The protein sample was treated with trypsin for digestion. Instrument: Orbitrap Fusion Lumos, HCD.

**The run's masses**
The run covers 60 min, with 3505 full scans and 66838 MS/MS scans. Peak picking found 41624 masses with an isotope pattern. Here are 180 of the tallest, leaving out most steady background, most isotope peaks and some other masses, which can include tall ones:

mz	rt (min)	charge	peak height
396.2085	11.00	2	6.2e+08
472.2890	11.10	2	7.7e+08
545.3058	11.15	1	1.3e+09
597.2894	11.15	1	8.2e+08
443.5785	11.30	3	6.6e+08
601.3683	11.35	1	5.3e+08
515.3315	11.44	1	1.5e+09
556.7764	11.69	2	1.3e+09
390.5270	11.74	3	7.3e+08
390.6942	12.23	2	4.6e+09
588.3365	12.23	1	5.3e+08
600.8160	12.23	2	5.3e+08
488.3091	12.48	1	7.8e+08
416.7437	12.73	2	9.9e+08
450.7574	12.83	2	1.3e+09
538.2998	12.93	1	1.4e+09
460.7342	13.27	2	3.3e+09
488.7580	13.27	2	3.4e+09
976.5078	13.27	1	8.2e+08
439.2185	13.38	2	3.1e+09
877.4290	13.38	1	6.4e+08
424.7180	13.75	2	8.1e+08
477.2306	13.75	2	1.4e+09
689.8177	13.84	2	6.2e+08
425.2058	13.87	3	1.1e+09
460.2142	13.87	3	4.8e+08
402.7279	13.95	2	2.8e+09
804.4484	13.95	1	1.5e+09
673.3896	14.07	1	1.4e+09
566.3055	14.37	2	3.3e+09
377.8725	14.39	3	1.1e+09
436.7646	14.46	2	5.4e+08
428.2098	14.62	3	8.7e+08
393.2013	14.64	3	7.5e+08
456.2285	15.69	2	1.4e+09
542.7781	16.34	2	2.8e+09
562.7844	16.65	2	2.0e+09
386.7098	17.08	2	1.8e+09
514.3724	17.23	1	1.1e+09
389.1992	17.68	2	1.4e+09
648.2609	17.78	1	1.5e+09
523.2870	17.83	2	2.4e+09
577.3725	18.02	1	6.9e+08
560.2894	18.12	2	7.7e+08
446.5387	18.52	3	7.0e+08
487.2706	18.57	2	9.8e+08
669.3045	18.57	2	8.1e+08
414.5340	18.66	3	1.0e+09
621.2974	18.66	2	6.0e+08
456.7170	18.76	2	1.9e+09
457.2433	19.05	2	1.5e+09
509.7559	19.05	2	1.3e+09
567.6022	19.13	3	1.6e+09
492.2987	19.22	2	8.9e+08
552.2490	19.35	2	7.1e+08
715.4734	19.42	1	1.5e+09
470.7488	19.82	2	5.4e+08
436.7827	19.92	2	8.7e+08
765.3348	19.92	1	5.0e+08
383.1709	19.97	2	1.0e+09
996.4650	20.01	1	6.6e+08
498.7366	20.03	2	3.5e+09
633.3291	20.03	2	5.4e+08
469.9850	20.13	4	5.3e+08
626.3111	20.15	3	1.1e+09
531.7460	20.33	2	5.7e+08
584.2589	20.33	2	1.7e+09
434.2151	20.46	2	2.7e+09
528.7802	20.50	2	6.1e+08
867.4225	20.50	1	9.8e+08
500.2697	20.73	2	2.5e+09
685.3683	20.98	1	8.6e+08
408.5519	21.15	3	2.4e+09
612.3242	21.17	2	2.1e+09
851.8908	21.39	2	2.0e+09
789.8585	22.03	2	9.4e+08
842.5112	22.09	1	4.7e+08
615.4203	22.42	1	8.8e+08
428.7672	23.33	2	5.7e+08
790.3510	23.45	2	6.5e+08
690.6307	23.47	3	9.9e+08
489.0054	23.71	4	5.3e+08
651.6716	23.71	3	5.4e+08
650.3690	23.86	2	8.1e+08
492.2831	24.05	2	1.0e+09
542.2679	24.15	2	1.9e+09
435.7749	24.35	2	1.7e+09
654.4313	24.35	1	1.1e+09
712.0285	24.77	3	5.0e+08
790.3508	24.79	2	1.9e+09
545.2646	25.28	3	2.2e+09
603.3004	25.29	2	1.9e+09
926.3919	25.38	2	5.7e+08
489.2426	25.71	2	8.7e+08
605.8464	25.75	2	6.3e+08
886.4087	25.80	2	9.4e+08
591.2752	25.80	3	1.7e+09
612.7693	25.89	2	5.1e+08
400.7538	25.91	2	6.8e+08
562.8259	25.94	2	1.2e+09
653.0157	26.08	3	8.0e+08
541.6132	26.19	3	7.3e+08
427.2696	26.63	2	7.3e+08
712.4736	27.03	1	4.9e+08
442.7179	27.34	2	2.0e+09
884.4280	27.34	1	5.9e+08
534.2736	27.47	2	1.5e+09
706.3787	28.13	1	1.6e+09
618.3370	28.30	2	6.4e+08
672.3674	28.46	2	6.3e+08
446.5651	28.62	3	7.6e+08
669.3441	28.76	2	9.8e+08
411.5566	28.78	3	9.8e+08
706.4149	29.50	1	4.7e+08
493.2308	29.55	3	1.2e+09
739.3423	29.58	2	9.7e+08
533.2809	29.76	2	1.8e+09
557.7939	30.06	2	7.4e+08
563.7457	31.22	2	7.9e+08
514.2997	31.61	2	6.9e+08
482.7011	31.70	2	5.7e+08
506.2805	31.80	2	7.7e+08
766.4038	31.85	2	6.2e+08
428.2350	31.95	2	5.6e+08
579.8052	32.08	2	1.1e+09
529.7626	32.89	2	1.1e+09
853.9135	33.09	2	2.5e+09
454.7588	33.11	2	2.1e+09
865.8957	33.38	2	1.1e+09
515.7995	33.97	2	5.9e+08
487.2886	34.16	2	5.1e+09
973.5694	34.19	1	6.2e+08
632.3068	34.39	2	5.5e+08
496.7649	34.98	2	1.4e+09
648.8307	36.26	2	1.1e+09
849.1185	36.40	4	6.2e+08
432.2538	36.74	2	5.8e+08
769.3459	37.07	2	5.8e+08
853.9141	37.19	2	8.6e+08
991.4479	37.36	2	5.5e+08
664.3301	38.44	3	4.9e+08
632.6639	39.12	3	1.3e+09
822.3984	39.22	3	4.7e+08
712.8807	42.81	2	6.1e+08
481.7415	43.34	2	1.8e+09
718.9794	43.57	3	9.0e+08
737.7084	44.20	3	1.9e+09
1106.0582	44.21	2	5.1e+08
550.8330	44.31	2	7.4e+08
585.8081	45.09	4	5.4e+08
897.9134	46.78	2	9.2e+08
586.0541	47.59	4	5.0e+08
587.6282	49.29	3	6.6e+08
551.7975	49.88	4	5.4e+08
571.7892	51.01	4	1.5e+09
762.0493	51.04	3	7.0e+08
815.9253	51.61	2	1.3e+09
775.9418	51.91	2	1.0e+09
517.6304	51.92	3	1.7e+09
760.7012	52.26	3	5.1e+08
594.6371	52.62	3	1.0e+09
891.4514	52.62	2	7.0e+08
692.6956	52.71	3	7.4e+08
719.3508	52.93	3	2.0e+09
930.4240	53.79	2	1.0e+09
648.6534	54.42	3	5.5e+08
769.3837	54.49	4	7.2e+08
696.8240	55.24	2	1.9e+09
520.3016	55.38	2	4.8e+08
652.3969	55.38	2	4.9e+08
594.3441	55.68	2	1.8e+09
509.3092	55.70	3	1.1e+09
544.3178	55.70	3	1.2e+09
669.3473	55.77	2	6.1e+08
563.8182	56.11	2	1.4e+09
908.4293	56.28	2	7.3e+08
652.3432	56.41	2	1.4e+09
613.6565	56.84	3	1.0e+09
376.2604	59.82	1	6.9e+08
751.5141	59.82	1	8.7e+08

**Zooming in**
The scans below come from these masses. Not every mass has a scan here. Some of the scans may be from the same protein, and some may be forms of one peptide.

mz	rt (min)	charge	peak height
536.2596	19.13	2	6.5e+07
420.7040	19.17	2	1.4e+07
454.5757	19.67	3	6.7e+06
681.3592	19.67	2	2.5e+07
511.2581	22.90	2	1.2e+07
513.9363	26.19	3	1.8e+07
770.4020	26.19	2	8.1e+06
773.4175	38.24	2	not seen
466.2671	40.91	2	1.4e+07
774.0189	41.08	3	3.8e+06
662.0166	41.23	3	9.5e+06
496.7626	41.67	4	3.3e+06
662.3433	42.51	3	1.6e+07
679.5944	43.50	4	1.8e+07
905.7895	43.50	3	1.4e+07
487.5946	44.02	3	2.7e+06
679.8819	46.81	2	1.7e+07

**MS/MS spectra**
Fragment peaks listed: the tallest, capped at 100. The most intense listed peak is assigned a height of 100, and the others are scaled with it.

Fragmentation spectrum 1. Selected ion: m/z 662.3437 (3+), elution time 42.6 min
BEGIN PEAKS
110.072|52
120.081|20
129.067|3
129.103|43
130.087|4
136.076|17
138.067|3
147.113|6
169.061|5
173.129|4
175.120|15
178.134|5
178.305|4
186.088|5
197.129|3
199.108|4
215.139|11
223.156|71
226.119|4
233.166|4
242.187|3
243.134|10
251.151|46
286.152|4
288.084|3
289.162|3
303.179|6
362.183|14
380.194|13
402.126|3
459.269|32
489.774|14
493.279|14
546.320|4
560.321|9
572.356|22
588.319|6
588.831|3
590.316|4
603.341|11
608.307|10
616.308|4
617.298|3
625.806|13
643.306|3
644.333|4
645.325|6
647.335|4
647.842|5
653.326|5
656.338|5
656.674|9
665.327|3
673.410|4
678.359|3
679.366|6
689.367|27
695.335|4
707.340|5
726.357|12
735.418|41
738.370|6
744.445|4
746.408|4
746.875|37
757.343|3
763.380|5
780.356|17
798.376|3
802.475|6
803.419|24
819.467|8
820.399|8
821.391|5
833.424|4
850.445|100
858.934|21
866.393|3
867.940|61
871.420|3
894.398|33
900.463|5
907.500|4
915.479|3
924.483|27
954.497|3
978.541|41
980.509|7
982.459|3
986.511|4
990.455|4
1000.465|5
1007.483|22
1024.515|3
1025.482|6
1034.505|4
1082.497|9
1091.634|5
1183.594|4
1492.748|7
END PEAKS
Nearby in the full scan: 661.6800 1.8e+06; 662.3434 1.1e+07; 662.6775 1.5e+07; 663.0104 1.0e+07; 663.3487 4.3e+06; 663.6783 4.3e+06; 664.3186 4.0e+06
First choice: HIEIN[Deamidated]GDNLKDYLGVQR (confident, 99%)
What each peak is:
m/z 110.072: immonium H
m/z 136.076: immonium Y
m/z 175.120: y1
m/z 215.139: int IE-CO
m/z 223.156: a2
m/z 242.187: int LK
m/z 243.134: int IE
m/z 251.151: b2
m/z 286.152: y2-NH3
m/z 288.084: int N[Deamidated]GD
m/z 303.179: y2
m/z 362.183: b3-H2O
m/z 380.194: b3
m/z 402.126: int N[Deamidated]GDN
m/z 459.269: y4
m/z 489.774: y8(2+)
m/z 493.279: b4
m/z 546.320: y9(2+)
m/z 572.356: y5
m/z 603.341: y10(2+)
m/z 608.307: b5
m/z 617.298: b11-NH3(2+)
m/z 625.806: b11(2+)
m/z 656.338: prec-H2O(3+)
m/z 656.674: prec-NH3(3+)
m/z 665.327: b6
m/z 689.367: y12(2+)
m/z 707.340: b12(2+)
m/z 735.418: y6
m/z 738.370: y13-NH3(2+)
m/z 746.875: y13(2+)
m/z 780.356: b7
m/z 803.419: y14(2+)
m/z 833.424: y7-NH3
m/z 850.445: y7
m/z 858.934: y15-H2O(2+)
m/z 867.940: y15(2+)
m/z 894.398: b8
m/z 915.479: y16-H2O(2+)
m/z 924.483: y16(2+)
m/z 978.541: y8
m/z 990.455: b9-NH3
m/z 1007.483: b9
m/z 1091.634: y9
m/z 1492.748: y13

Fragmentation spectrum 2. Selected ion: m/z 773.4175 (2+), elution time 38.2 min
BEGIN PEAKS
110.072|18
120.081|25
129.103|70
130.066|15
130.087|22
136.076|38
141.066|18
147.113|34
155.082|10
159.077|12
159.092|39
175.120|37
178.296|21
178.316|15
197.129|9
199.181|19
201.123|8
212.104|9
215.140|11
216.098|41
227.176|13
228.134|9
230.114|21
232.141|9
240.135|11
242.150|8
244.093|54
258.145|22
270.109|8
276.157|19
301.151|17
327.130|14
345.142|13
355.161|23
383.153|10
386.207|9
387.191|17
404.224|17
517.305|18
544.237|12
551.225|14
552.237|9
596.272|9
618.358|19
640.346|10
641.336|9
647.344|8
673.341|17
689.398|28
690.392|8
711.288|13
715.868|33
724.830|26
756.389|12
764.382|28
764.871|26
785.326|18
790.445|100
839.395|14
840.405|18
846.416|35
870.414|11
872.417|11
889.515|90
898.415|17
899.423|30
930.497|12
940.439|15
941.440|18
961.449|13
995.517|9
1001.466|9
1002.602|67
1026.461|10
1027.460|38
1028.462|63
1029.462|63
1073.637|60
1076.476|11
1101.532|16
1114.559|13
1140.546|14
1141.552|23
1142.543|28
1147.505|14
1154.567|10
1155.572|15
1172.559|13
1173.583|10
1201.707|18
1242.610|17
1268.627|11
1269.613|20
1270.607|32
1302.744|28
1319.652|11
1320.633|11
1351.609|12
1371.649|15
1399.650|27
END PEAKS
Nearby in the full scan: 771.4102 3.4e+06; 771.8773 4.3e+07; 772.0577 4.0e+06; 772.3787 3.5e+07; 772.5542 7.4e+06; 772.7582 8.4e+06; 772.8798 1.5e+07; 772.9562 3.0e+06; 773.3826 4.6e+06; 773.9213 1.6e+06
First choice: [Carbamidomethyl]-GETQALVTATLGTAR (unlikely, 35%); alternatively GE[Carbamidomethyl]TQALVTATLGTAR (unlikely, 35%); alternatively anything else (unlikely, 30%)
What each peak is (first sequence):
m/z 175.120: y1
m/z 212.104: int GTA-H2O
m/z 216.098: a2
m/z 230.114: int GTA
m/z 244.093: b2
m/z 301.151: int TQA
m/z 327.130: b3-H2O
m/z 345.142: b3
m/z 404.224: y4
m/z 517.305: y5
m/z 544.237: b5
m/z 618.358: y6
m/z 689.398: y7
m/z 756.389: b7
m/z 790.445: y8
m/z 840.405: b8-NH3
m/z 889.515: y9
m/z 1002.602: y10
m/z 1073.637: y11
m/z 1201.707: y12
m/z 1302.744: y13

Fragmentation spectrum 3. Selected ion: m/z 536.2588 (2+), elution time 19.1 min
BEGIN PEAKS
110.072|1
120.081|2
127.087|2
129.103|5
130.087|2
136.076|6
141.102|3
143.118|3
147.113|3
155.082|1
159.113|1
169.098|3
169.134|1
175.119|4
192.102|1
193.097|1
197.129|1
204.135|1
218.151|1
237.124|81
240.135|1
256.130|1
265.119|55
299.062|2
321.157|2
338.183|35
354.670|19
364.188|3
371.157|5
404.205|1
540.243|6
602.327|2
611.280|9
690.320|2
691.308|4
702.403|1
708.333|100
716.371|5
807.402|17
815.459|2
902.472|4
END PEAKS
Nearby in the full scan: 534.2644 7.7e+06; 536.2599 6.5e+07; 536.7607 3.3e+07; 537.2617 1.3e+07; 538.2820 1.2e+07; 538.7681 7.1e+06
First choice: TYVPASDYR (confident, 99%)
What each peak is:
m/z 136.076: immonium Y
m/z 141.102: int PA-CO
m/z 169.098: int PA
m/z 169.134: int VP-CO
m/z 175.119: y1
m/z 197.129: int VP
m/z 237.124: a2
m/z 256.130: int PAS
m/z 265.119: b2
m/z 321.157: y2-NH3
m/z 338.183: y2
m/z 354.670: y6(2+)
m/z 364.188: b3
m/z 371.157: int PASD
m/z 404.205: y7(2+)
m/z 540.243: y4
m/z 611.280: y5
m/z 690.320: y6-H2O
m/z 691.308: y6-NH3
m/z 708.333: y6
m/z 807.402: y7

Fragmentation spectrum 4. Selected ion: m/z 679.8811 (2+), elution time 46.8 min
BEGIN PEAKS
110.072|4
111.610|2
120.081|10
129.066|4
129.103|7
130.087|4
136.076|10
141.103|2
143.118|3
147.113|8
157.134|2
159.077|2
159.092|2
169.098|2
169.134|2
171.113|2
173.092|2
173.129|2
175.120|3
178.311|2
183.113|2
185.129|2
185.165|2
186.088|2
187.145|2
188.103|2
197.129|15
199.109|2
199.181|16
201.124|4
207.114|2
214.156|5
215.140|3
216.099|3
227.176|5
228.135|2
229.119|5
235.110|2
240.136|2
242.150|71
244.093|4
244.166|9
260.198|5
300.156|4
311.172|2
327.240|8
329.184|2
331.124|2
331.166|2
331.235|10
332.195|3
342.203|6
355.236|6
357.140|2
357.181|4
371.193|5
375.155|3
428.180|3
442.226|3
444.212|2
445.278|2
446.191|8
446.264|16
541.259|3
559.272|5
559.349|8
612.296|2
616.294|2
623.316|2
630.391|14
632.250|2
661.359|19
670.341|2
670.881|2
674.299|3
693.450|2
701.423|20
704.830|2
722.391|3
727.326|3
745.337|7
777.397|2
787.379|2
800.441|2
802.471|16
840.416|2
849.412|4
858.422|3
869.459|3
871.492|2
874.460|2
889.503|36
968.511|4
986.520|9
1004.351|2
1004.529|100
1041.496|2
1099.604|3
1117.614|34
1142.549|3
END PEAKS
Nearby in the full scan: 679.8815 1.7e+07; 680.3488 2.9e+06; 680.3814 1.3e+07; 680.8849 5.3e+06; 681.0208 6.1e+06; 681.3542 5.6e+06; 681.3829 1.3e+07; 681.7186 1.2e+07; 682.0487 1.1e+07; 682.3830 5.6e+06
First choice: no peptide assigned

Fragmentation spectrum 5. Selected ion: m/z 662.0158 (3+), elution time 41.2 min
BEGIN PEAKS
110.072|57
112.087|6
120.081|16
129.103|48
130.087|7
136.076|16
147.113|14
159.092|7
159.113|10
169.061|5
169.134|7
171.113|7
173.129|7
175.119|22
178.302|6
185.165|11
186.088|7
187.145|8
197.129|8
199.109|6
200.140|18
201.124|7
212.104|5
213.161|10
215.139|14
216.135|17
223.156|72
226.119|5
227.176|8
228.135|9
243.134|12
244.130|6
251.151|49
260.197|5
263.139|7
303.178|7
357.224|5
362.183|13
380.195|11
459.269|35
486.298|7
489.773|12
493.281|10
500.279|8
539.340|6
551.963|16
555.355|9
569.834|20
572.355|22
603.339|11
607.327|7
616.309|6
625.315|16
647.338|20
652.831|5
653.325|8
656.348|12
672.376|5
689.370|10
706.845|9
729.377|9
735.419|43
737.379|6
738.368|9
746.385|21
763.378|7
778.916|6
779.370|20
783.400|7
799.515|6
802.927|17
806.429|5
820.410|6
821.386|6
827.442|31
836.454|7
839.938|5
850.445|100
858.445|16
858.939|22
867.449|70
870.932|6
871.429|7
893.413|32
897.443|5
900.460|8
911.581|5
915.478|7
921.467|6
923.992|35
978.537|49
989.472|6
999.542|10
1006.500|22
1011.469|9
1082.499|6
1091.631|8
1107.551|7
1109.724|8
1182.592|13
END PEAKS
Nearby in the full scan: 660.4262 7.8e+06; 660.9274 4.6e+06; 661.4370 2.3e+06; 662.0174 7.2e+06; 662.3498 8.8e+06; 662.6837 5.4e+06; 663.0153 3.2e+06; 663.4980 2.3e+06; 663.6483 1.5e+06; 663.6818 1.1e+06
Against scan 1, this peptide measures about 0.98 Da lighter. Recurring here: scan 1's y5, y6, y7, y8, y8(2+), y9, y10(2+) and y12(2+). Shifted by that mass, divided by the ion's charge: scan 1's b5 to 607.327, b7 to 779.370, b8 to 893.413, b9 to 1006.500, b11(2+) to 625.315.
First choice: HIEINGDNLKDYLGVQR (confident, 99%)
What each peak is:
m/z 110.072: immonium H
m/z 112.087: immonium R-NH3
m/z 136.076: immonium Y
m/z 171.113: int LG
m/z 175.119: y1
m/z 200.140: int IN-CO
m/z 215.139: int IE-CO
m/z 216.135: int KD-CO
m/z 223.156: a2
m/z 228.135: int IN
m/z 243.134: int IE
m/z 244.130: int KD
m/z 251.151: b2
m/z 303.178: y2
m/z 362.183: b3-H2O
m/z 380.195: b3
m/z 459.269: y4
m/z 489.773: y8(2+)
m/z 493.281: b4
m/z 572.355: y5
m/z 603.339: y10(2+)
m/z 607.327: b5
m/z 616.309: b11-H2O(2+)
m/z 625.315: b11(2+)
m/z 656.348: prec-NH3(3+)
m/z 689.370: y12(2+)
m/z 706.845: b12(2+)
m/z 735.419: y6
m/z 737.379: y13-H2O(2+)
m/z 746.385: y13(2+)
m/z 779.370: b7
m/z 802.927: y14(2+)
m/z 850.445: y7
m/z 858.445: y15-H2O(2+)
m/z 858.939: y15-NH3(2+)
m/z 867.449: y15(2+)
m/z 893.413: b8
m/z 915.478: y16-NH3(2+)
m/z 923.992: y16(2+)
m/z 978.537: y8
m/z 989.472: b9-NH3
m/z 1006.500: b9
m/z 1091.631: y9

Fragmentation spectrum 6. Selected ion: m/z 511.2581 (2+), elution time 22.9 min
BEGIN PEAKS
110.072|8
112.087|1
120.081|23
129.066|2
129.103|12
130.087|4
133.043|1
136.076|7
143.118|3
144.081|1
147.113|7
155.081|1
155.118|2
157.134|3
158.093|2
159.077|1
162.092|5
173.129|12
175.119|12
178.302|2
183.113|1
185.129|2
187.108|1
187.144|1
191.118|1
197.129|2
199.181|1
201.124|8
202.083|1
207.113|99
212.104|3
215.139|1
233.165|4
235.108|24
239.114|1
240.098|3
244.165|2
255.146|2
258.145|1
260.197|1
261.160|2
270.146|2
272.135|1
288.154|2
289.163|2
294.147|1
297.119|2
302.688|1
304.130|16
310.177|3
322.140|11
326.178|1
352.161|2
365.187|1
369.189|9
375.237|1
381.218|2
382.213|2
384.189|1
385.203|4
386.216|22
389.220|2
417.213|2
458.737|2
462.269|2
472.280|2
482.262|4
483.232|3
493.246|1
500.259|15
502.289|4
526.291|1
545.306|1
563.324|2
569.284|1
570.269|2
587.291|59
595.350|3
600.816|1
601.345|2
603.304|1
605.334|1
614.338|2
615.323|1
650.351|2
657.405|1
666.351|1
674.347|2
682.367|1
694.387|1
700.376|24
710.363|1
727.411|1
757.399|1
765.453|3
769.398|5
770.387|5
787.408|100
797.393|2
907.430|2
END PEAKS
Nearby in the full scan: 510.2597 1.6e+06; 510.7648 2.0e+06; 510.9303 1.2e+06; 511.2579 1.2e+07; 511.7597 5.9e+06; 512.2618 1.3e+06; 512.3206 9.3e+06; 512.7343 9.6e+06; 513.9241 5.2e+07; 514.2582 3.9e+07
First choice: SFSLSNPNR (confident, 99%)
What each peak is:
m/z 112.087: immonium R-NH3
m/z 120.081: immonium F
m/z 158.093: y1-NH3
m/z 173.129: int SL-CO
m/z 175.119: y1
m/z 183.113: int SL-H2O
m/z 201.124: int SL
m/z 202.083: int SN
m/z 207.113: a2
m/z 212.104: int NP
m/z 235.108: b2
m/z 270.146: int SLS-H2O
m/z 272.135: y2-NH3
m/z 288.154: int SLS
m/z 289.163: y2
m/z 294.147: y5(2+)
m/z 304.130: b3-H2O
m/z 322.140: b3
m/z 369.189: y3-NH3
m/z 385.203: y7-H2O(2+)
m/z 386.216: y3
m/z 417.213: b4-H2O
m/z 458.737: y8-H2O(2+)
m/z 483.232: y4-NH3
m/z 500.259: y4
m/z 569.284: y5-H2O
m/z 570.269: y5-NH3
m/z 587.291: y5
m/z 682.367: y6-H2O
m/z 700.376: y6
m/z 769.398: y7-H2O
m/z 770.387: y7-NH3
m/z 787.408: y7

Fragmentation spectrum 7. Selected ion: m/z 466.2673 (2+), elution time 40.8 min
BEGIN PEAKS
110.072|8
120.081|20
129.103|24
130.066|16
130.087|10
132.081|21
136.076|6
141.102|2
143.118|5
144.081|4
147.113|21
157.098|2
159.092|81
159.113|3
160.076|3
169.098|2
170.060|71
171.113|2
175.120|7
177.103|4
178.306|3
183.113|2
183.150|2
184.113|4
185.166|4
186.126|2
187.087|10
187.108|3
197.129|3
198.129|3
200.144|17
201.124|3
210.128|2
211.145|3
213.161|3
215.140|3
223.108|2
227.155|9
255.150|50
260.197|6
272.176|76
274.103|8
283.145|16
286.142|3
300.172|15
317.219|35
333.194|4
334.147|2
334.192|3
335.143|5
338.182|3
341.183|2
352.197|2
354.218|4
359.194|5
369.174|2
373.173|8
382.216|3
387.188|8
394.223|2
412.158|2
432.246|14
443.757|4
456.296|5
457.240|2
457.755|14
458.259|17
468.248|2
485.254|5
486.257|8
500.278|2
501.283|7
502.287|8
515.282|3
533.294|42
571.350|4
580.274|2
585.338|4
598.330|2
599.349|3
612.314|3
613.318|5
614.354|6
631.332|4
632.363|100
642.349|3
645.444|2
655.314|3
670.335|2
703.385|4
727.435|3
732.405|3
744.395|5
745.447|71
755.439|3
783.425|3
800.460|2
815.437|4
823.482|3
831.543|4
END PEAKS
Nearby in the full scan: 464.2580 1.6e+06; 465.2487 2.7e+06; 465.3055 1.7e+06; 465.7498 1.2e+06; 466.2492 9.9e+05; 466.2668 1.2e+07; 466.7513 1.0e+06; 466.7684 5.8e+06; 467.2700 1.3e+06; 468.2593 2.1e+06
First choice: WLVTDGLK (confident, 99%)
What each peak is:
m/z 129.103: y1-H2O
m/z 130.087: y1-NH3
m/z 143.118: int GL-CO
m/z 147.113: y1
m/z 159.092: immonium W
m/z 171.113: int GL
m/z 183.113: int VT-H2O
m/z 185.166: int LV-CO
m/z 201.124: int VT
m/z 213.161: int LV
m/z 260.197: y2
m/z 272.176: a2
m/z 274.103: int TDG
m/z 286.142: int DGL
m/z 300.172: b2
m/z 317.219: y3
m/z 373.173: int VTDG
m/z 387.188: int TDGL
m/z 432.246: y4
m/z 457.755: prec-NH3(2+)
m/z 515.282: y5-H2O
m/z 533.294: y5
m/z 614.354: y6-H2O
m/z 632.363: y6
m/z 727.435: y7-H2O
m/z 745.447: y7

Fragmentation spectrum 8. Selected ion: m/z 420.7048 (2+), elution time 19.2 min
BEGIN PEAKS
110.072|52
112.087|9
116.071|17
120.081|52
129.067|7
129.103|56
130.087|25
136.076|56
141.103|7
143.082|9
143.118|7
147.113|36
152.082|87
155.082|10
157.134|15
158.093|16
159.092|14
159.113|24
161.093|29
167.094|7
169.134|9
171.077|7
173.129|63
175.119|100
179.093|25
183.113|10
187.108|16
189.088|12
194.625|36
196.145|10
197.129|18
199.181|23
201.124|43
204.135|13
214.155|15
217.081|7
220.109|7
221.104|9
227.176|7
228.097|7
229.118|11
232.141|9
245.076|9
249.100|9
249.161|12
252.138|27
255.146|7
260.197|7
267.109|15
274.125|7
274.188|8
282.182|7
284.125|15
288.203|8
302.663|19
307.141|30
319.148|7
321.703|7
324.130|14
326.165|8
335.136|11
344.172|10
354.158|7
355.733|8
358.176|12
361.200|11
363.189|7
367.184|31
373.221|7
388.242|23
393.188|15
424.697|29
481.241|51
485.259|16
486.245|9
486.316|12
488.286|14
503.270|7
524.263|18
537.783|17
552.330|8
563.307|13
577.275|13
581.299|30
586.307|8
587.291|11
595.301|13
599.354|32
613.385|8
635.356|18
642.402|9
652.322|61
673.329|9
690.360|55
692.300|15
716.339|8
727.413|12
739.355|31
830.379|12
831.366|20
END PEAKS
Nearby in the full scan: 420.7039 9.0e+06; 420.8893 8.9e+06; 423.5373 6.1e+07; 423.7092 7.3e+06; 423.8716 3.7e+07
First choice: TSGAYWR (confident, 99%)
What each peak is:
m/z 112.087: immonium R-NH3
m/z 136.076: immonium Y
m/z 158.093: y1-NH3
m/z 159.092: immonium W
m/z 161.093: a2
m/z 171.077: b2-H2O
m/z 175.119: y1
m/z 189.088: b2
m/z 228.097: b3-H2O
m/z 344.172: y2-NH3
m/z 361.200: y2
m/z 524.263: y3
m/z 595.301: y4
m/z 652.322: y5
m/z 739.355: y6

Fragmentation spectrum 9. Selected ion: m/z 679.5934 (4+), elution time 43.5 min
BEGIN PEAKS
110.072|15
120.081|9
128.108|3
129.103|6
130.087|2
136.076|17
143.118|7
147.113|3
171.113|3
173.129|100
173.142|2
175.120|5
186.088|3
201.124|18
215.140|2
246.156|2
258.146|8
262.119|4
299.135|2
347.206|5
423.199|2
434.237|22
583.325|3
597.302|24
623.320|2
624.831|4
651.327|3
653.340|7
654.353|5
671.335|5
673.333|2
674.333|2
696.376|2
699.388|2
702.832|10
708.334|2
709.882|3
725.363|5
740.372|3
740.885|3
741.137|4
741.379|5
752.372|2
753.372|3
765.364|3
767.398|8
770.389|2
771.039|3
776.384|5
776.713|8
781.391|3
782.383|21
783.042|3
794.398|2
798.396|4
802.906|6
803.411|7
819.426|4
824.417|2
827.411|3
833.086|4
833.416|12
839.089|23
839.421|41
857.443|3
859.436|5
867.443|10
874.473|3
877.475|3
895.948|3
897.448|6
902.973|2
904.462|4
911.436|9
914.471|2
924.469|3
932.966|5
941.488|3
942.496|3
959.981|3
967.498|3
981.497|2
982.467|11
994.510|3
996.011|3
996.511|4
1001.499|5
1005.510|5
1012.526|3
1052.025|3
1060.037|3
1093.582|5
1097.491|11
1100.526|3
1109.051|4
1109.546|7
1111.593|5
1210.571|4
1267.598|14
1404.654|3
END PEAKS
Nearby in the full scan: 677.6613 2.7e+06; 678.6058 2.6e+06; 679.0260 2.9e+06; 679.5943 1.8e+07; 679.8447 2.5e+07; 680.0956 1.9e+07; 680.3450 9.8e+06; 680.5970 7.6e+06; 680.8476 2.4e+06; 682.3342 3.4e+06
First choice: SLGLQNTHFLTVHGLDAEGQYSTAR (confident, 99%)
What each peak is:
m/z 110.072: immonium H
m/z 120.081: immonium F
m/z 136.076: immonium Y
m/z 143.118: int LG-CO
m/z 171.113: int LG
m/z 173.129: a2
m/z 175.120: y1
m/z 186.088: int GQ
m/z 201.124: b2
m/z 215.140: int LT
m/z 246.156: y2
m/z 258.146: b3
m/z 347.206: y3
m/z 423.199: int HGLD
m/z 434.237: y4
m/z 597.302: y5
m/z 696.376: b7-H2O
m/z 702.832: y13(2+)
m/z 708.334: y6-NH3
m/z 725.363: y6
m/z 752.372: y14(2+)
m/z 765.364: y7-NH3
m/z 782.383: y7
m/z 839.089: y23(3+)
m/z 839.421: y23(3+)+i
m/z 859.436: y16(2+)
m/z 902.973: b17(2+)
m/z 911.436: y8
m/z 932.966: y17(2+)
m/z 967.498: b18(2+)
m/z 981.497: b9-NH3
m/z 982.467: y9
m/z 996.011: b19(2+)
m/z 996.511: b19(2+)+i
m/z 1001.499: y18(2+)
m/z 1052.025: y19(2+)
m/z 1060.037: b20(2+)
m/z 1093.582: b10-H2O
m/z 1097.491: y10
m/z 1100.526: y20-NH3(2+)
m/z 1109.051: y20(2+)
m/z 1109.546: y20(2+)+i
m/z 1111.593: b10
m/z 1210.571: y11
m/z 1267.598: y12
m/z 1404.654: y13

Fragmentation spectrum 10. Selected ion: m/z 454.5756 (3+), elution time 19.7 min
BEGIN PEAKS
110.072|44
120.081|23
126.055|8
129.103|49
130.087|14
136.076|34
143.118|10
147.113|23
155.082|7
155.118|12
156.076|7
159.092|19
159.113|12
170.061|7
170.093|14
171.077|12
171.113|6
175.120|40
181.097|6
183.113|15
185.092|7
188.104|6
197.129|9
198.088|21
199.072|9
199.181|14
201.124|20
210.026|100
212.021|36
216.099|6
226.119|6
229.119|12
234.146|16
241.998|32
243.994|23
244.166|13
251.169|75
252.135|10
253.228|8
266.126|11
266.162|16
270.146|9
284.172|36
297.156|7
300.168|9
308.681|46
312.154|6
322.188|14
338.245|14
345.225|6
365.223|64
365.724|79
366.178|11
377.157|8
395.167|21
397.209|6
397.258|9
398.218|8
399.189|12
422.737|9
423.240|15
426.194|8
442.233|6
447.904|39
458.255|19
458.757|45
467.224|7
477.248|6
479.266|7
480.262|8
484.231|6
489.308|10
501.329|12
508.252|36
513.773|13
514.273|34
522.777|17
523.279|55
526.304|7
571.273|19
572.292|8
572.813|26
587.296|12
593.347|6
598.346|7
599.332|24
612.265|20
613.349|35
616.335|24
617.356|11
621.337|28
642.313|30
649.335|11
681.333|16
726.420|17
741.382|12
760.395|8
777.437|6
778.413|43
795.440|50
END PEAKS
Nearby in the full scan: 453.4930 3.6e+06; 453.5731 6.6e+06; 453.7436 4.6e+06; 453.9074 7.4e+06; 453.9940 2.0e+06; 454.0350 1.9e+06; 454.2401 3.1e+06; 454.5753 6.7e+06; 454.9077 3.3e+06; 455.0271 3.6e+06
First choice: HQELIVASSYSK (confident, 99%)
What each peak is:
m/z 110.072: immonium H
m/z 129.103: y1-H2O
m/z 130.087: y1-NH3
m/z 136.076: immonium Y
m/z 147.113: y1
m/z 198.088: b3(2+)
m/z 234.146: y2
m/z 266.126: b2
m/z 377.157: b3-H2O
m/z 395.167: b3
m/z 397.209: y3
m/z 508.252: b4
m/z 571.273: y5
m/z 593.347: a5
m/z 621.337: b5
m/z 642.313: y6
m/z 741.382: y7

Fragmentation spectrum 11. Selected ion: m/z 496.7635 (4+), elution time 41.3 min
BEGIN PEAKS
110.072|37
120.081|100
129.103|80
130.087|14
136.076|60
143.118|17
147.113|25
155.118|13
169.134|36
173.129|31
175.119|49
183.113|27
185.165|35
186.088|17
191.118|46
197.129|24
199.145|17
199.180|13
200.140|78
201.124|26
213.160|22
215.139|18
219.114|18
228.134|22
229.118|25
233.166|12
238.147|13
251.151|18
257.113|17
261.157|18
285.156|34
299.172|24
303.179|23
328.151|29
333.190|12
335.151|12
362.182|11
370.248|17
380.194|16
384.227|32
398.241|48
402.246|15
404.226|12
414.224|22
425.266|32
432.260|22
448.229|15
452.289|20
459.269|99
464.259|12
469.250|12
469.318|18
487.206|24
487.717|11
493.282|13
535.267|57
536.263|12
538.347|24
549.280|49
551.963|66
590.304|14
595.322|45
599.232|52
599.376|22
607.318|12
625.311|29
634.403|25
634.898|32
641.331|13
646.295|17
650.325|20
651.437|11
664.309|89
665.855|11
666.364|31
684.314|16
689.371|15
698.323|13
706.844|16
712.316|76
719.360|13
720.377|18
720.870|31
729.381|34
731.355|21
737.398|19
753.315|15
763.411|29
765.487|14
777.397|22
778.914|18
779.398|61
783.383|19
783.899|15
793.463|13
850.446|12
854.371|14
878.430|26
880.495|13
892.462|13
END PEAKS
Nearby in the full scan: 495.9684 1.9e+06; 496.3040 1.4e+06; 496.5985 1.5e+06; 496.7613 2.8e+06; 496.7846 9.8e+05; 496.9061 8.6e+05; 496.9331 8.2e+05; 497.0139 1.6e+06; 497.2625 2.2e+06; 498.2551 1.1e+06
Same neutral mass as scan 5, in a different charge state and at about the same time. Shared peaks include that scan's b5, b11(2+), b12(2+), y1, y2, y4, y7 and y12(2+).
First choice: HIEINGDNLKDYLGVQR (confident, 99%)
What each peak is:
m/z 110.072: immonium H
m/z 136.076: immonium Y
m/z 175.119: y1
m/z 251.151: b2
m/z 303.179: y2
m/z 362.182: b3-H2O
m/z 380.194: b3
m/z 402.246: y3
m/z 459.269: y4
m/z 493.282: b4
m/z 590.304: b5-NH3
m/z 607.318: b5
m/z 625.311: b11(2+)
m/z 689.371: y12(2+)
m/z 698.323: b12-NH3(2+)
m/z 706.844: b12(2+)
m/z 783.383: b14-NH3(2+)
m/z 850.446: y7

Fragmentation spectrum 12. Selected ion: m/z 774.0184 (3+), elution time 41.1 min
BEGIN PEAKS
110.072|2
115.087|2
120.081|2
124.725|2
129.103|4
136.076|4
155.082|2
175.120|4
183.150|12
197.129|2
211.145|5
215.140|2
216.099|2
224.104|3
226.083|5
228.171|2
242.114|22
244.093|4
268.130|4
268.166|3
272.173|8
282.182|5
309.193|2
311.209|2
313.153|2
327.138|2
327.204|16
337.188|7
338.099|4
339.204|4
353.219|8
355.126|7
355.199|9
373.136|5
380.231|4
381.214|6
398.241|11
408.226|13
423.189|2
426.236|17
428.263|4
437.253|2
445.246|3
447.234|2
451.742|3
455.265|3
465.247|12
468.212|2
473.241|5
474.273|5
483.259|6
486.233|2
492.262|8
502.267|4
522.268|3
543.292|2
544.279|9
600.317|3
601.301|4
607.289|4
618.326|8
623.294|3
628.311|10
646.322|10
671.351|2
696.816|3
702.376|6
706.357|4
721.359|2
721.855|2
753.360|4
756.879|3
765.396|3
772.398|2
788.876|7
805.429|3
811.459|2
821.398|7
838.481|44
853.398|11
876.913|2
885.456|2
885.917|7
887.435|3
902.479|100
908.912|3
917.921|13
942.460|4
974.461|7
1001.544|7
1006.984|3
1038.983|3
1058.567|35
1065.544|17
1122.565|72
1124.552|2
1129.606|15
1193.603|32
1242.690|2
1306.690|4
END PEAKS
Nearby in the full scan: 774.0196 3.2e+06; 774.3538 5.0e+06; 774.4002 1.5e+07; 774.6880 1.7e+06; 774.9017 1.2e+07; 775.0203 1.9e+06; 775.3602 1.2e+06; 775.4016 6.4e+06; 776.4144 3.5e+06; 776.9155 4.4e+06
First choice: ENELEEALM[Oxidation]SDRDTGAAAEPR (probable, 90%)
What each peak is:
m/z 175.120: y1
m/z 216.099: a2
m/z 226.083: b2-H2O
m/z 244.093: b2
m/z 272.173: y2
m/z 355.126: b3-H2O
m/z 373.136: b3
m/z 468.212: b4-H2O
m/z 522.268: y10(2+)
m/z 543.292: y5
m/z 623.294: y12(2+)
m/z 671.351: y7
m/z 696.816: y13(2+)
m/z 721.359: y14-CH4SO(2+)
m/z 721.855: y14-CH4SO(2+)+i
m/z 753.360: y14(2+)
m/z 756.879: y15-CH4SO(2+)
m/z 772.398: y8
m/z 788.876: y15(2+)
m/z 821.398: y16-CH4SO(2+)
m/z 853.398: y16(2+)
m/z 885.917: y17-CH4SO(2+)
m/z 908.912: y17-H2O(2+)
m/z 917.921: y17(2+)
m/z 942.460: y18-CH4SO(2+)
m/z 974.461: y18(2+)
m/z 1006.984: y19-CH4SO(2+)
m/z 1038.983: y19(2+)

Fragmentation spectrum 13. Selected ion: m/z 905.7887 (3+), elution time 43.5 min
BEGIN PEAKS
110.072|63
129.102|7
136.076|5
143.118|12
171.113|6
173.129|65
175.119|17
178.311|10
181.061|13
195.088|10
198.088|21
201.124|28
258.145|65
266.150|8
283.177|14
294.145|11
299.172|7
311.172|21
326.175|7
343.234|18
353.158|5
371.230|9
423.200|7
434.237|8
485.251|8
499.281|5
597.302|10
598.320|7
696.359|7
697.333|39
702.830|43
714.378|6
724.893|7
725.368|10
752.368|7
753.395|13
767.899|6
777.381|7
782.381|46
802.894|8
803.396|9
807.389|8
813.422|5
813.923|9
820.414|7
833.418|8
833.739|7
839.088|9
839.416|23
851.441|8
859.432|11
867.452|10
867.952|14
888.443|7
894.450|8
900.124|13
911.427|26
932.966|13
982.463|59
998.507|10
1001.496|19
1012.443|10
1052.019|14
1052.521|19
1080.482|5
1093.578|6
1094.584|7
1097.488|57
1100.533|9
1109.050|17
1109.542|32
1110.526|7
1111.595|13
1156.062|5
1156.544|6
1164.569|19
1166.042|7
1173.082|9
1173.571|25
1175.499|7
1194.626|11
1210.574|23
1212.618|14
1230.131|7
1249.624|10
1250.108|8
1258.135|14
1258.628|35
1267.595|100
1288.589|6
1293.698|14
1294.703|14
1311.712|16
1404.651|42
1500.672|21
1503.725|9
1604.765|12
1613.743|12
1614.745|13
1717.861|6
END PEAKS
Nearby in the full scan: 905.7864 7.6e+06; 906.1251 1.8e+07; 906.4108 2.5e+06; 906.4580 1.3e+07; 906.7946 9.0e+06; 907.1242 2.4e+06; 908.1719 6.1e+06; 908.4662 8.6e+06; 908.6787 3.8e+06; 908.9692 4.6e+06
The same neutral mass as scan 9, in a different charge state and at about the same time. The peaks in common include scan 9's y13(2+), y14(2+), y16(2+), y17(2+), y18(2+), y19(2+), y20(2+) and y23(3+).
First choice: SLGLQNTHFLTVHGLDAEGQYSTAR (confident, 99%)
What each peak is:
m/z 110.072: immonium H
m/z 136.076: immonium Y
m/z 143.118: int LG-CO
m/z 171.113: int LG
m/z 173.129: a2
m/z 175.119: y1
m/z 195.088: int HG
m/z 201.124: b2
m/z 258.145: b3
m/z 299.172: int GLQ
m/z 343.234: a4
m/z 353.158: int NTH
m/z 371.230: b4
m/z 423.200: int HGLD
m/z 434.237: y4
m/z 597.302: y5
m/z 702.830: y13(2+)
m/z 714.378: b7
m/z 724.893: b13(2+)
m/z 725.368: y6
m/z 752.368: y14(2+)
m/z 753.395: b14(2+)
m/z 782.381: y7
m/z 802.894: y15(2+)
m/z 803.396: y15(2+)+i
m/z 839.088: y23(3+)
m/z 839.416: y23(3+)+i
m/z 851.441: b8
m/z 859.432: y16(2+)
m/z 867.452: b16(2+)
m/z 867.952: b16(2+)+i
m/z 894.450: b17-NH3(2+)
m/z 900.124: prec-NH3(3+)
m/z 911.427: y8
m/z 932.966: y17(2+)
m/z 982.463: y9
m/z 998.507: b9
m/z 1001.496: y18(2+)
m/z 1052.019: y19(2+)
m/z 1052.521: y19(2+)+i
m/z 1093.578: b10-H2O
m/z 1094.584: b10-H2O+i
m/z 1097.488: y10
m/z 1100.533: y20-NH3(2+)
m/z 1109.050: y20(2+)
m/z 1109.542: y20(2+)+i
m/z 1111.595: b10
m/z 1164.569: y21-NH3(2+)
m/z 1173.082: y21(2+)
m/z 1194.626: b11-H2O
m/z 1210.574: y11
m/z 1249.624: y23-NH3(2+)
m/z 1258.135: y23(2+)
m/z 1258.628: y23(2+)+i
m/z 1267.595: y12
m/z 1293.698: b12-H2O
m/z 1294.703: b12-H2O+i
m/z 1311.712: b12
m/z 1404.651: y13
m/z 1503.725: y14
m/z 1604.765: y15
m/z 1717.861: y16

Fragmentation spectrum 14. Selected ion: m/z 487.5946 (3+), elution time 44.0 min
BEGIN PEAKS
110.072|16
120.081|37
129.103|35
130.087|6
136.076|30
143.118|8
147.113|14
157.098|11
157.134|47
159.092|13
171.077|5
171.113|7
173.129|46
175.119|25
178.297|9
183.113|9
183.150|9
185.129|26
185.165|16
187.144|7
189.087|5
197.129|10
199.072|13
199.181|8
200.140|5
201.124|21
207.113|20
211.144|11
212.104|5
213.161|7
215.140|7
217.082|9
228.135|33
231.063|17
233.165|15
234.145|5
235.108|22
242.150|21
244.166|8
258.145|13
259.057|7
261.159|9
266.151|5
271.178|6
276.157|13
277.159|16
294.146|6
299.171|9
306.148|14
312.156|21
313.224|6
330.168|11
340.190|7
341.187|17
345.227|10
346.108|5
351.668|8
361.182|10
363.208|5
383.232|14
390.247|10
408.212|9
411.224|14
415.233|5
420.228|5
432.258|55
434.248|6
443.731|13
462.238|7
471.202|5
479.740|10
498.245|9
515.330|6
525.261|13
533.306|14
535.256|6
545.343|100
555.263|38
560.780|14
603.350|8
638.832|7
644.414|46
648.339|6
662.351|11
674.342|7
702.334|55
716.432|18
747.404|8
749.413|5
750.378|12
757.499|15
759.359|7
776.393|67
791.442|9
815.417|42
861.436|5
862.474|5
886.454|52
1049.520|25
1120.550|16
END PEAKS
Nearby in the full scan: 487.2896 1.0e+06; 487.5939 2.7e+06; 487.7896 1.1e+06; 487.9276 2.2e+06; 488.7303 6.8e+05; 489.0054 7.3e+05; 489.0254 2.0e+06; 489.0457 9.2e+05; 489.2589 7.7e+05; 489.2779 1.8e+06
First choice: LAGVAYALFGHGER (confident, 99%)
What each peak is:
m/z 110.072: immonium H
m/z 120.081: immonium F
m/z 136.076: immonium Y
m/z 157.134: a2
m/z 175.119: y1
m/z 185.129: b2
m/z 228.135: int AGV
m/z 242.150: b3
m/z 299.171: int AGVA
m/z 306.148: int AYA
m/z 351.668: y6(2+)
m/z 361.182: y3
m/z 408.212: y7(2+)
m/z 443.731: y8(2+)
m/z 498.245: y4
m/z 525.261: y9(2+)
m/z 555.263: y5
m/z 560.780: y10(2+)
m/z 638.832: y12(2+)
m/z 674.342: y13(2+)
m/z 702.334: y6
m/z 815.417: y7
m/z 886.454: y8
m/z 1049.520: y9
m/z 1120.550: y10
Likely also present: ESLVISGLR [z=2] - b2 217.082, b3 330.168, y3 345.227, y4 432.258, y5 545.343, y6 644.414, y7 757.499

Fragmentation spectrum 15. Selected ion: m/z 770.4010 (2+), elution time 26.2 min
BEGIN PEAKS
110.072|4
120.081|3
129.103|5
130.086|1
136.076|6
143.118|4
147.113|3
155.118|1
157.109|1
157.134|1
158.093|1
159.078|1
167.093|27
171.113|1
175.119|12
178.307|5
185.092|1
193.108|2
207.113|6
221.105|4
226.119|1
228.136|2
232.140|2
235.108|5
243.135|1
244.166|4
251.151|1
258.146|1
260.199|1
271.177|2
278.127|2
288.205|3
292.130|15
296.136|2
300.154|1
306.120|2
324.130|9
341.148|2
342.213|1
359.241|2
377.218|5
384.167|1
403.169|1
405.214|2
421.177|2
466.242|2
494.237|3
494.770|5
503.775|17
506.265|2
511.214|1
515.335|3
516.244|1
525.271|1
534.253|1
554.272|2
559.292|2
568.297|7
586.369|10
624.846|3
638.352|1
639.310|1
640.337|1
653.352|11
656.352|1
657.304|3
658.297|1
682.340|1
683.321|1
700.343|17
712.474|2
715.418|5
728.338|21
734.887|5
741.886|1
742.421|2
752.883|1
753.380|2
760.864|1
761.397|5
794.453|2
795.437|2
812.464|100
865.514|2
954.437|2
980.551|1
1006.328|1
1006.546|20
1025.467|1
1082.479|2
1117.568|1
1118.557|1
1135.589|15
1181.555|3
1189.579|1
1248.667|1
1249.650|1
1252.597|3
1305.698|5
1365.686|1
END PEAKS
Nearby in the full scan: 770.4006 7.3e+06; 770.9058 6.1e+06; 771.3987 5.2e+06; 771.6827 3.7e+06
First choice: AYGIEH[Carbamidomethyl]PEAGVALR (probable, 90%)
What each peak is:
m/z 110.072: immonium H
m/z 136.076: immonium Y
m/z 143.118: int GI-CO
m/z 157.109: y1-H2O
m/z 158.093: y1-NH3
m/z 171.113: int GI
m/z 175.119: y1
m/z 207.113: a2
m/z 228.136: int AGV
m/z 235.108: b2
m/z 243.135: int IE
m/z 271.177: y2-NH3
m/z 288.205: y2
m/z 292.130: b3
m/z 296.136: int EH[Carbamidomethyl]-CO
m/z 300.154: int GIE
m/z 306.120: int EH[Carbamidomethyl]-H2O
m/z 324.130: int EH[Carbamidomethyl]
m/z 342.213: y3-NH3
m/z 359.241: y3
m/z 377.218: a4
m/z 405.214: b4
m/z 494.237: int GIEH[Carbamidomethyl]
m/z 494.770: y9-H2O(2+)
m/z 503.775: y9(2+)
m/z 506.265: a5
m/z 515.335: y5
m/z 516.244: b5-H2O
m/z 525.271: int PEAGVA
m/z 534.253: b5
m/z 559.292: y10-H2O(2+)
m/z 568.297: y10(2+)
m/z 586.369: y6
m/z 624.846: y11(2+)
m/z 653.352: y12(2+)
m/z 700.343: a6
m/z 715.418: y7
m/z 728.338: b6
m/z 734.887: y13(2+)
m/z 761.397: prec-H2O(2+)
m/z 794.453: y8-H2O
m/z 795.437: y8-NH3
m/z 812.464: y8
m/z 954.437: b8
m/z 1006.546: y9
m/z 1025.467: b9
m/z 1082.479: b10
m/z 1117.568: y10-H2O
m/z 1118.557: y10-NH3
m/z 1135.589: y10
m/z 1181.555: b11
m/z 1248.667: y11
m/z 1252.597: b12
m/z 1305.698: y12
m/z 1365.686: b13

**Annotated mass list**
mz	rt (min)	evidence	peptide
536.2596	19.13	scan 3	TYVPASDYR
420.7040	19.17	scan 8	TSGAYWR
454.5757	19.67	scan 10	HQELIVASSYSK
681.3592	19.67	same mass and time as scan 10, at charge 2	HQELIVASSYSK
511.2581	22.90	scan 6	SFSLSNPNR
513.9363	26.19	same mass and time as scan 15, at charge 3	AYGIEH[Carbamidomethyl]PEAGVALR
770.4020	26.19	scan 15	AYGIEH[Carbamidomethyl]PEAGVALR
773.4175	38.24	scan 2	[Carbamidomethyl]-GETQALVTATLGTAR (only a guess)
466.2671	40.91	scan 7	WLVTDGLK
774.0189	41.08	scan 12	ENELEEALM[Oxidation]SDRDTGAAAEPR
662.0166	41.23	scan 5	HIEINGDNLKDYLGVQR
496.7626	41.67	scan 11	HIEINGDNLKDYLGVQR
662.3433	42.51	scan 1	HIEIN[Deamidated]GDNLKDYLGVQR
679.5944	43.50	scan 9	SLGLQNTHFLTVHGLDAEGQYSTAR
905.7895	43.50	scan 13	SLGLQNTHFLTVHGLDAEGQYSTAR
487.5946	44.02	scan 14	LAGVAYALFGHGER
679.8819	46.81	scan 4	no label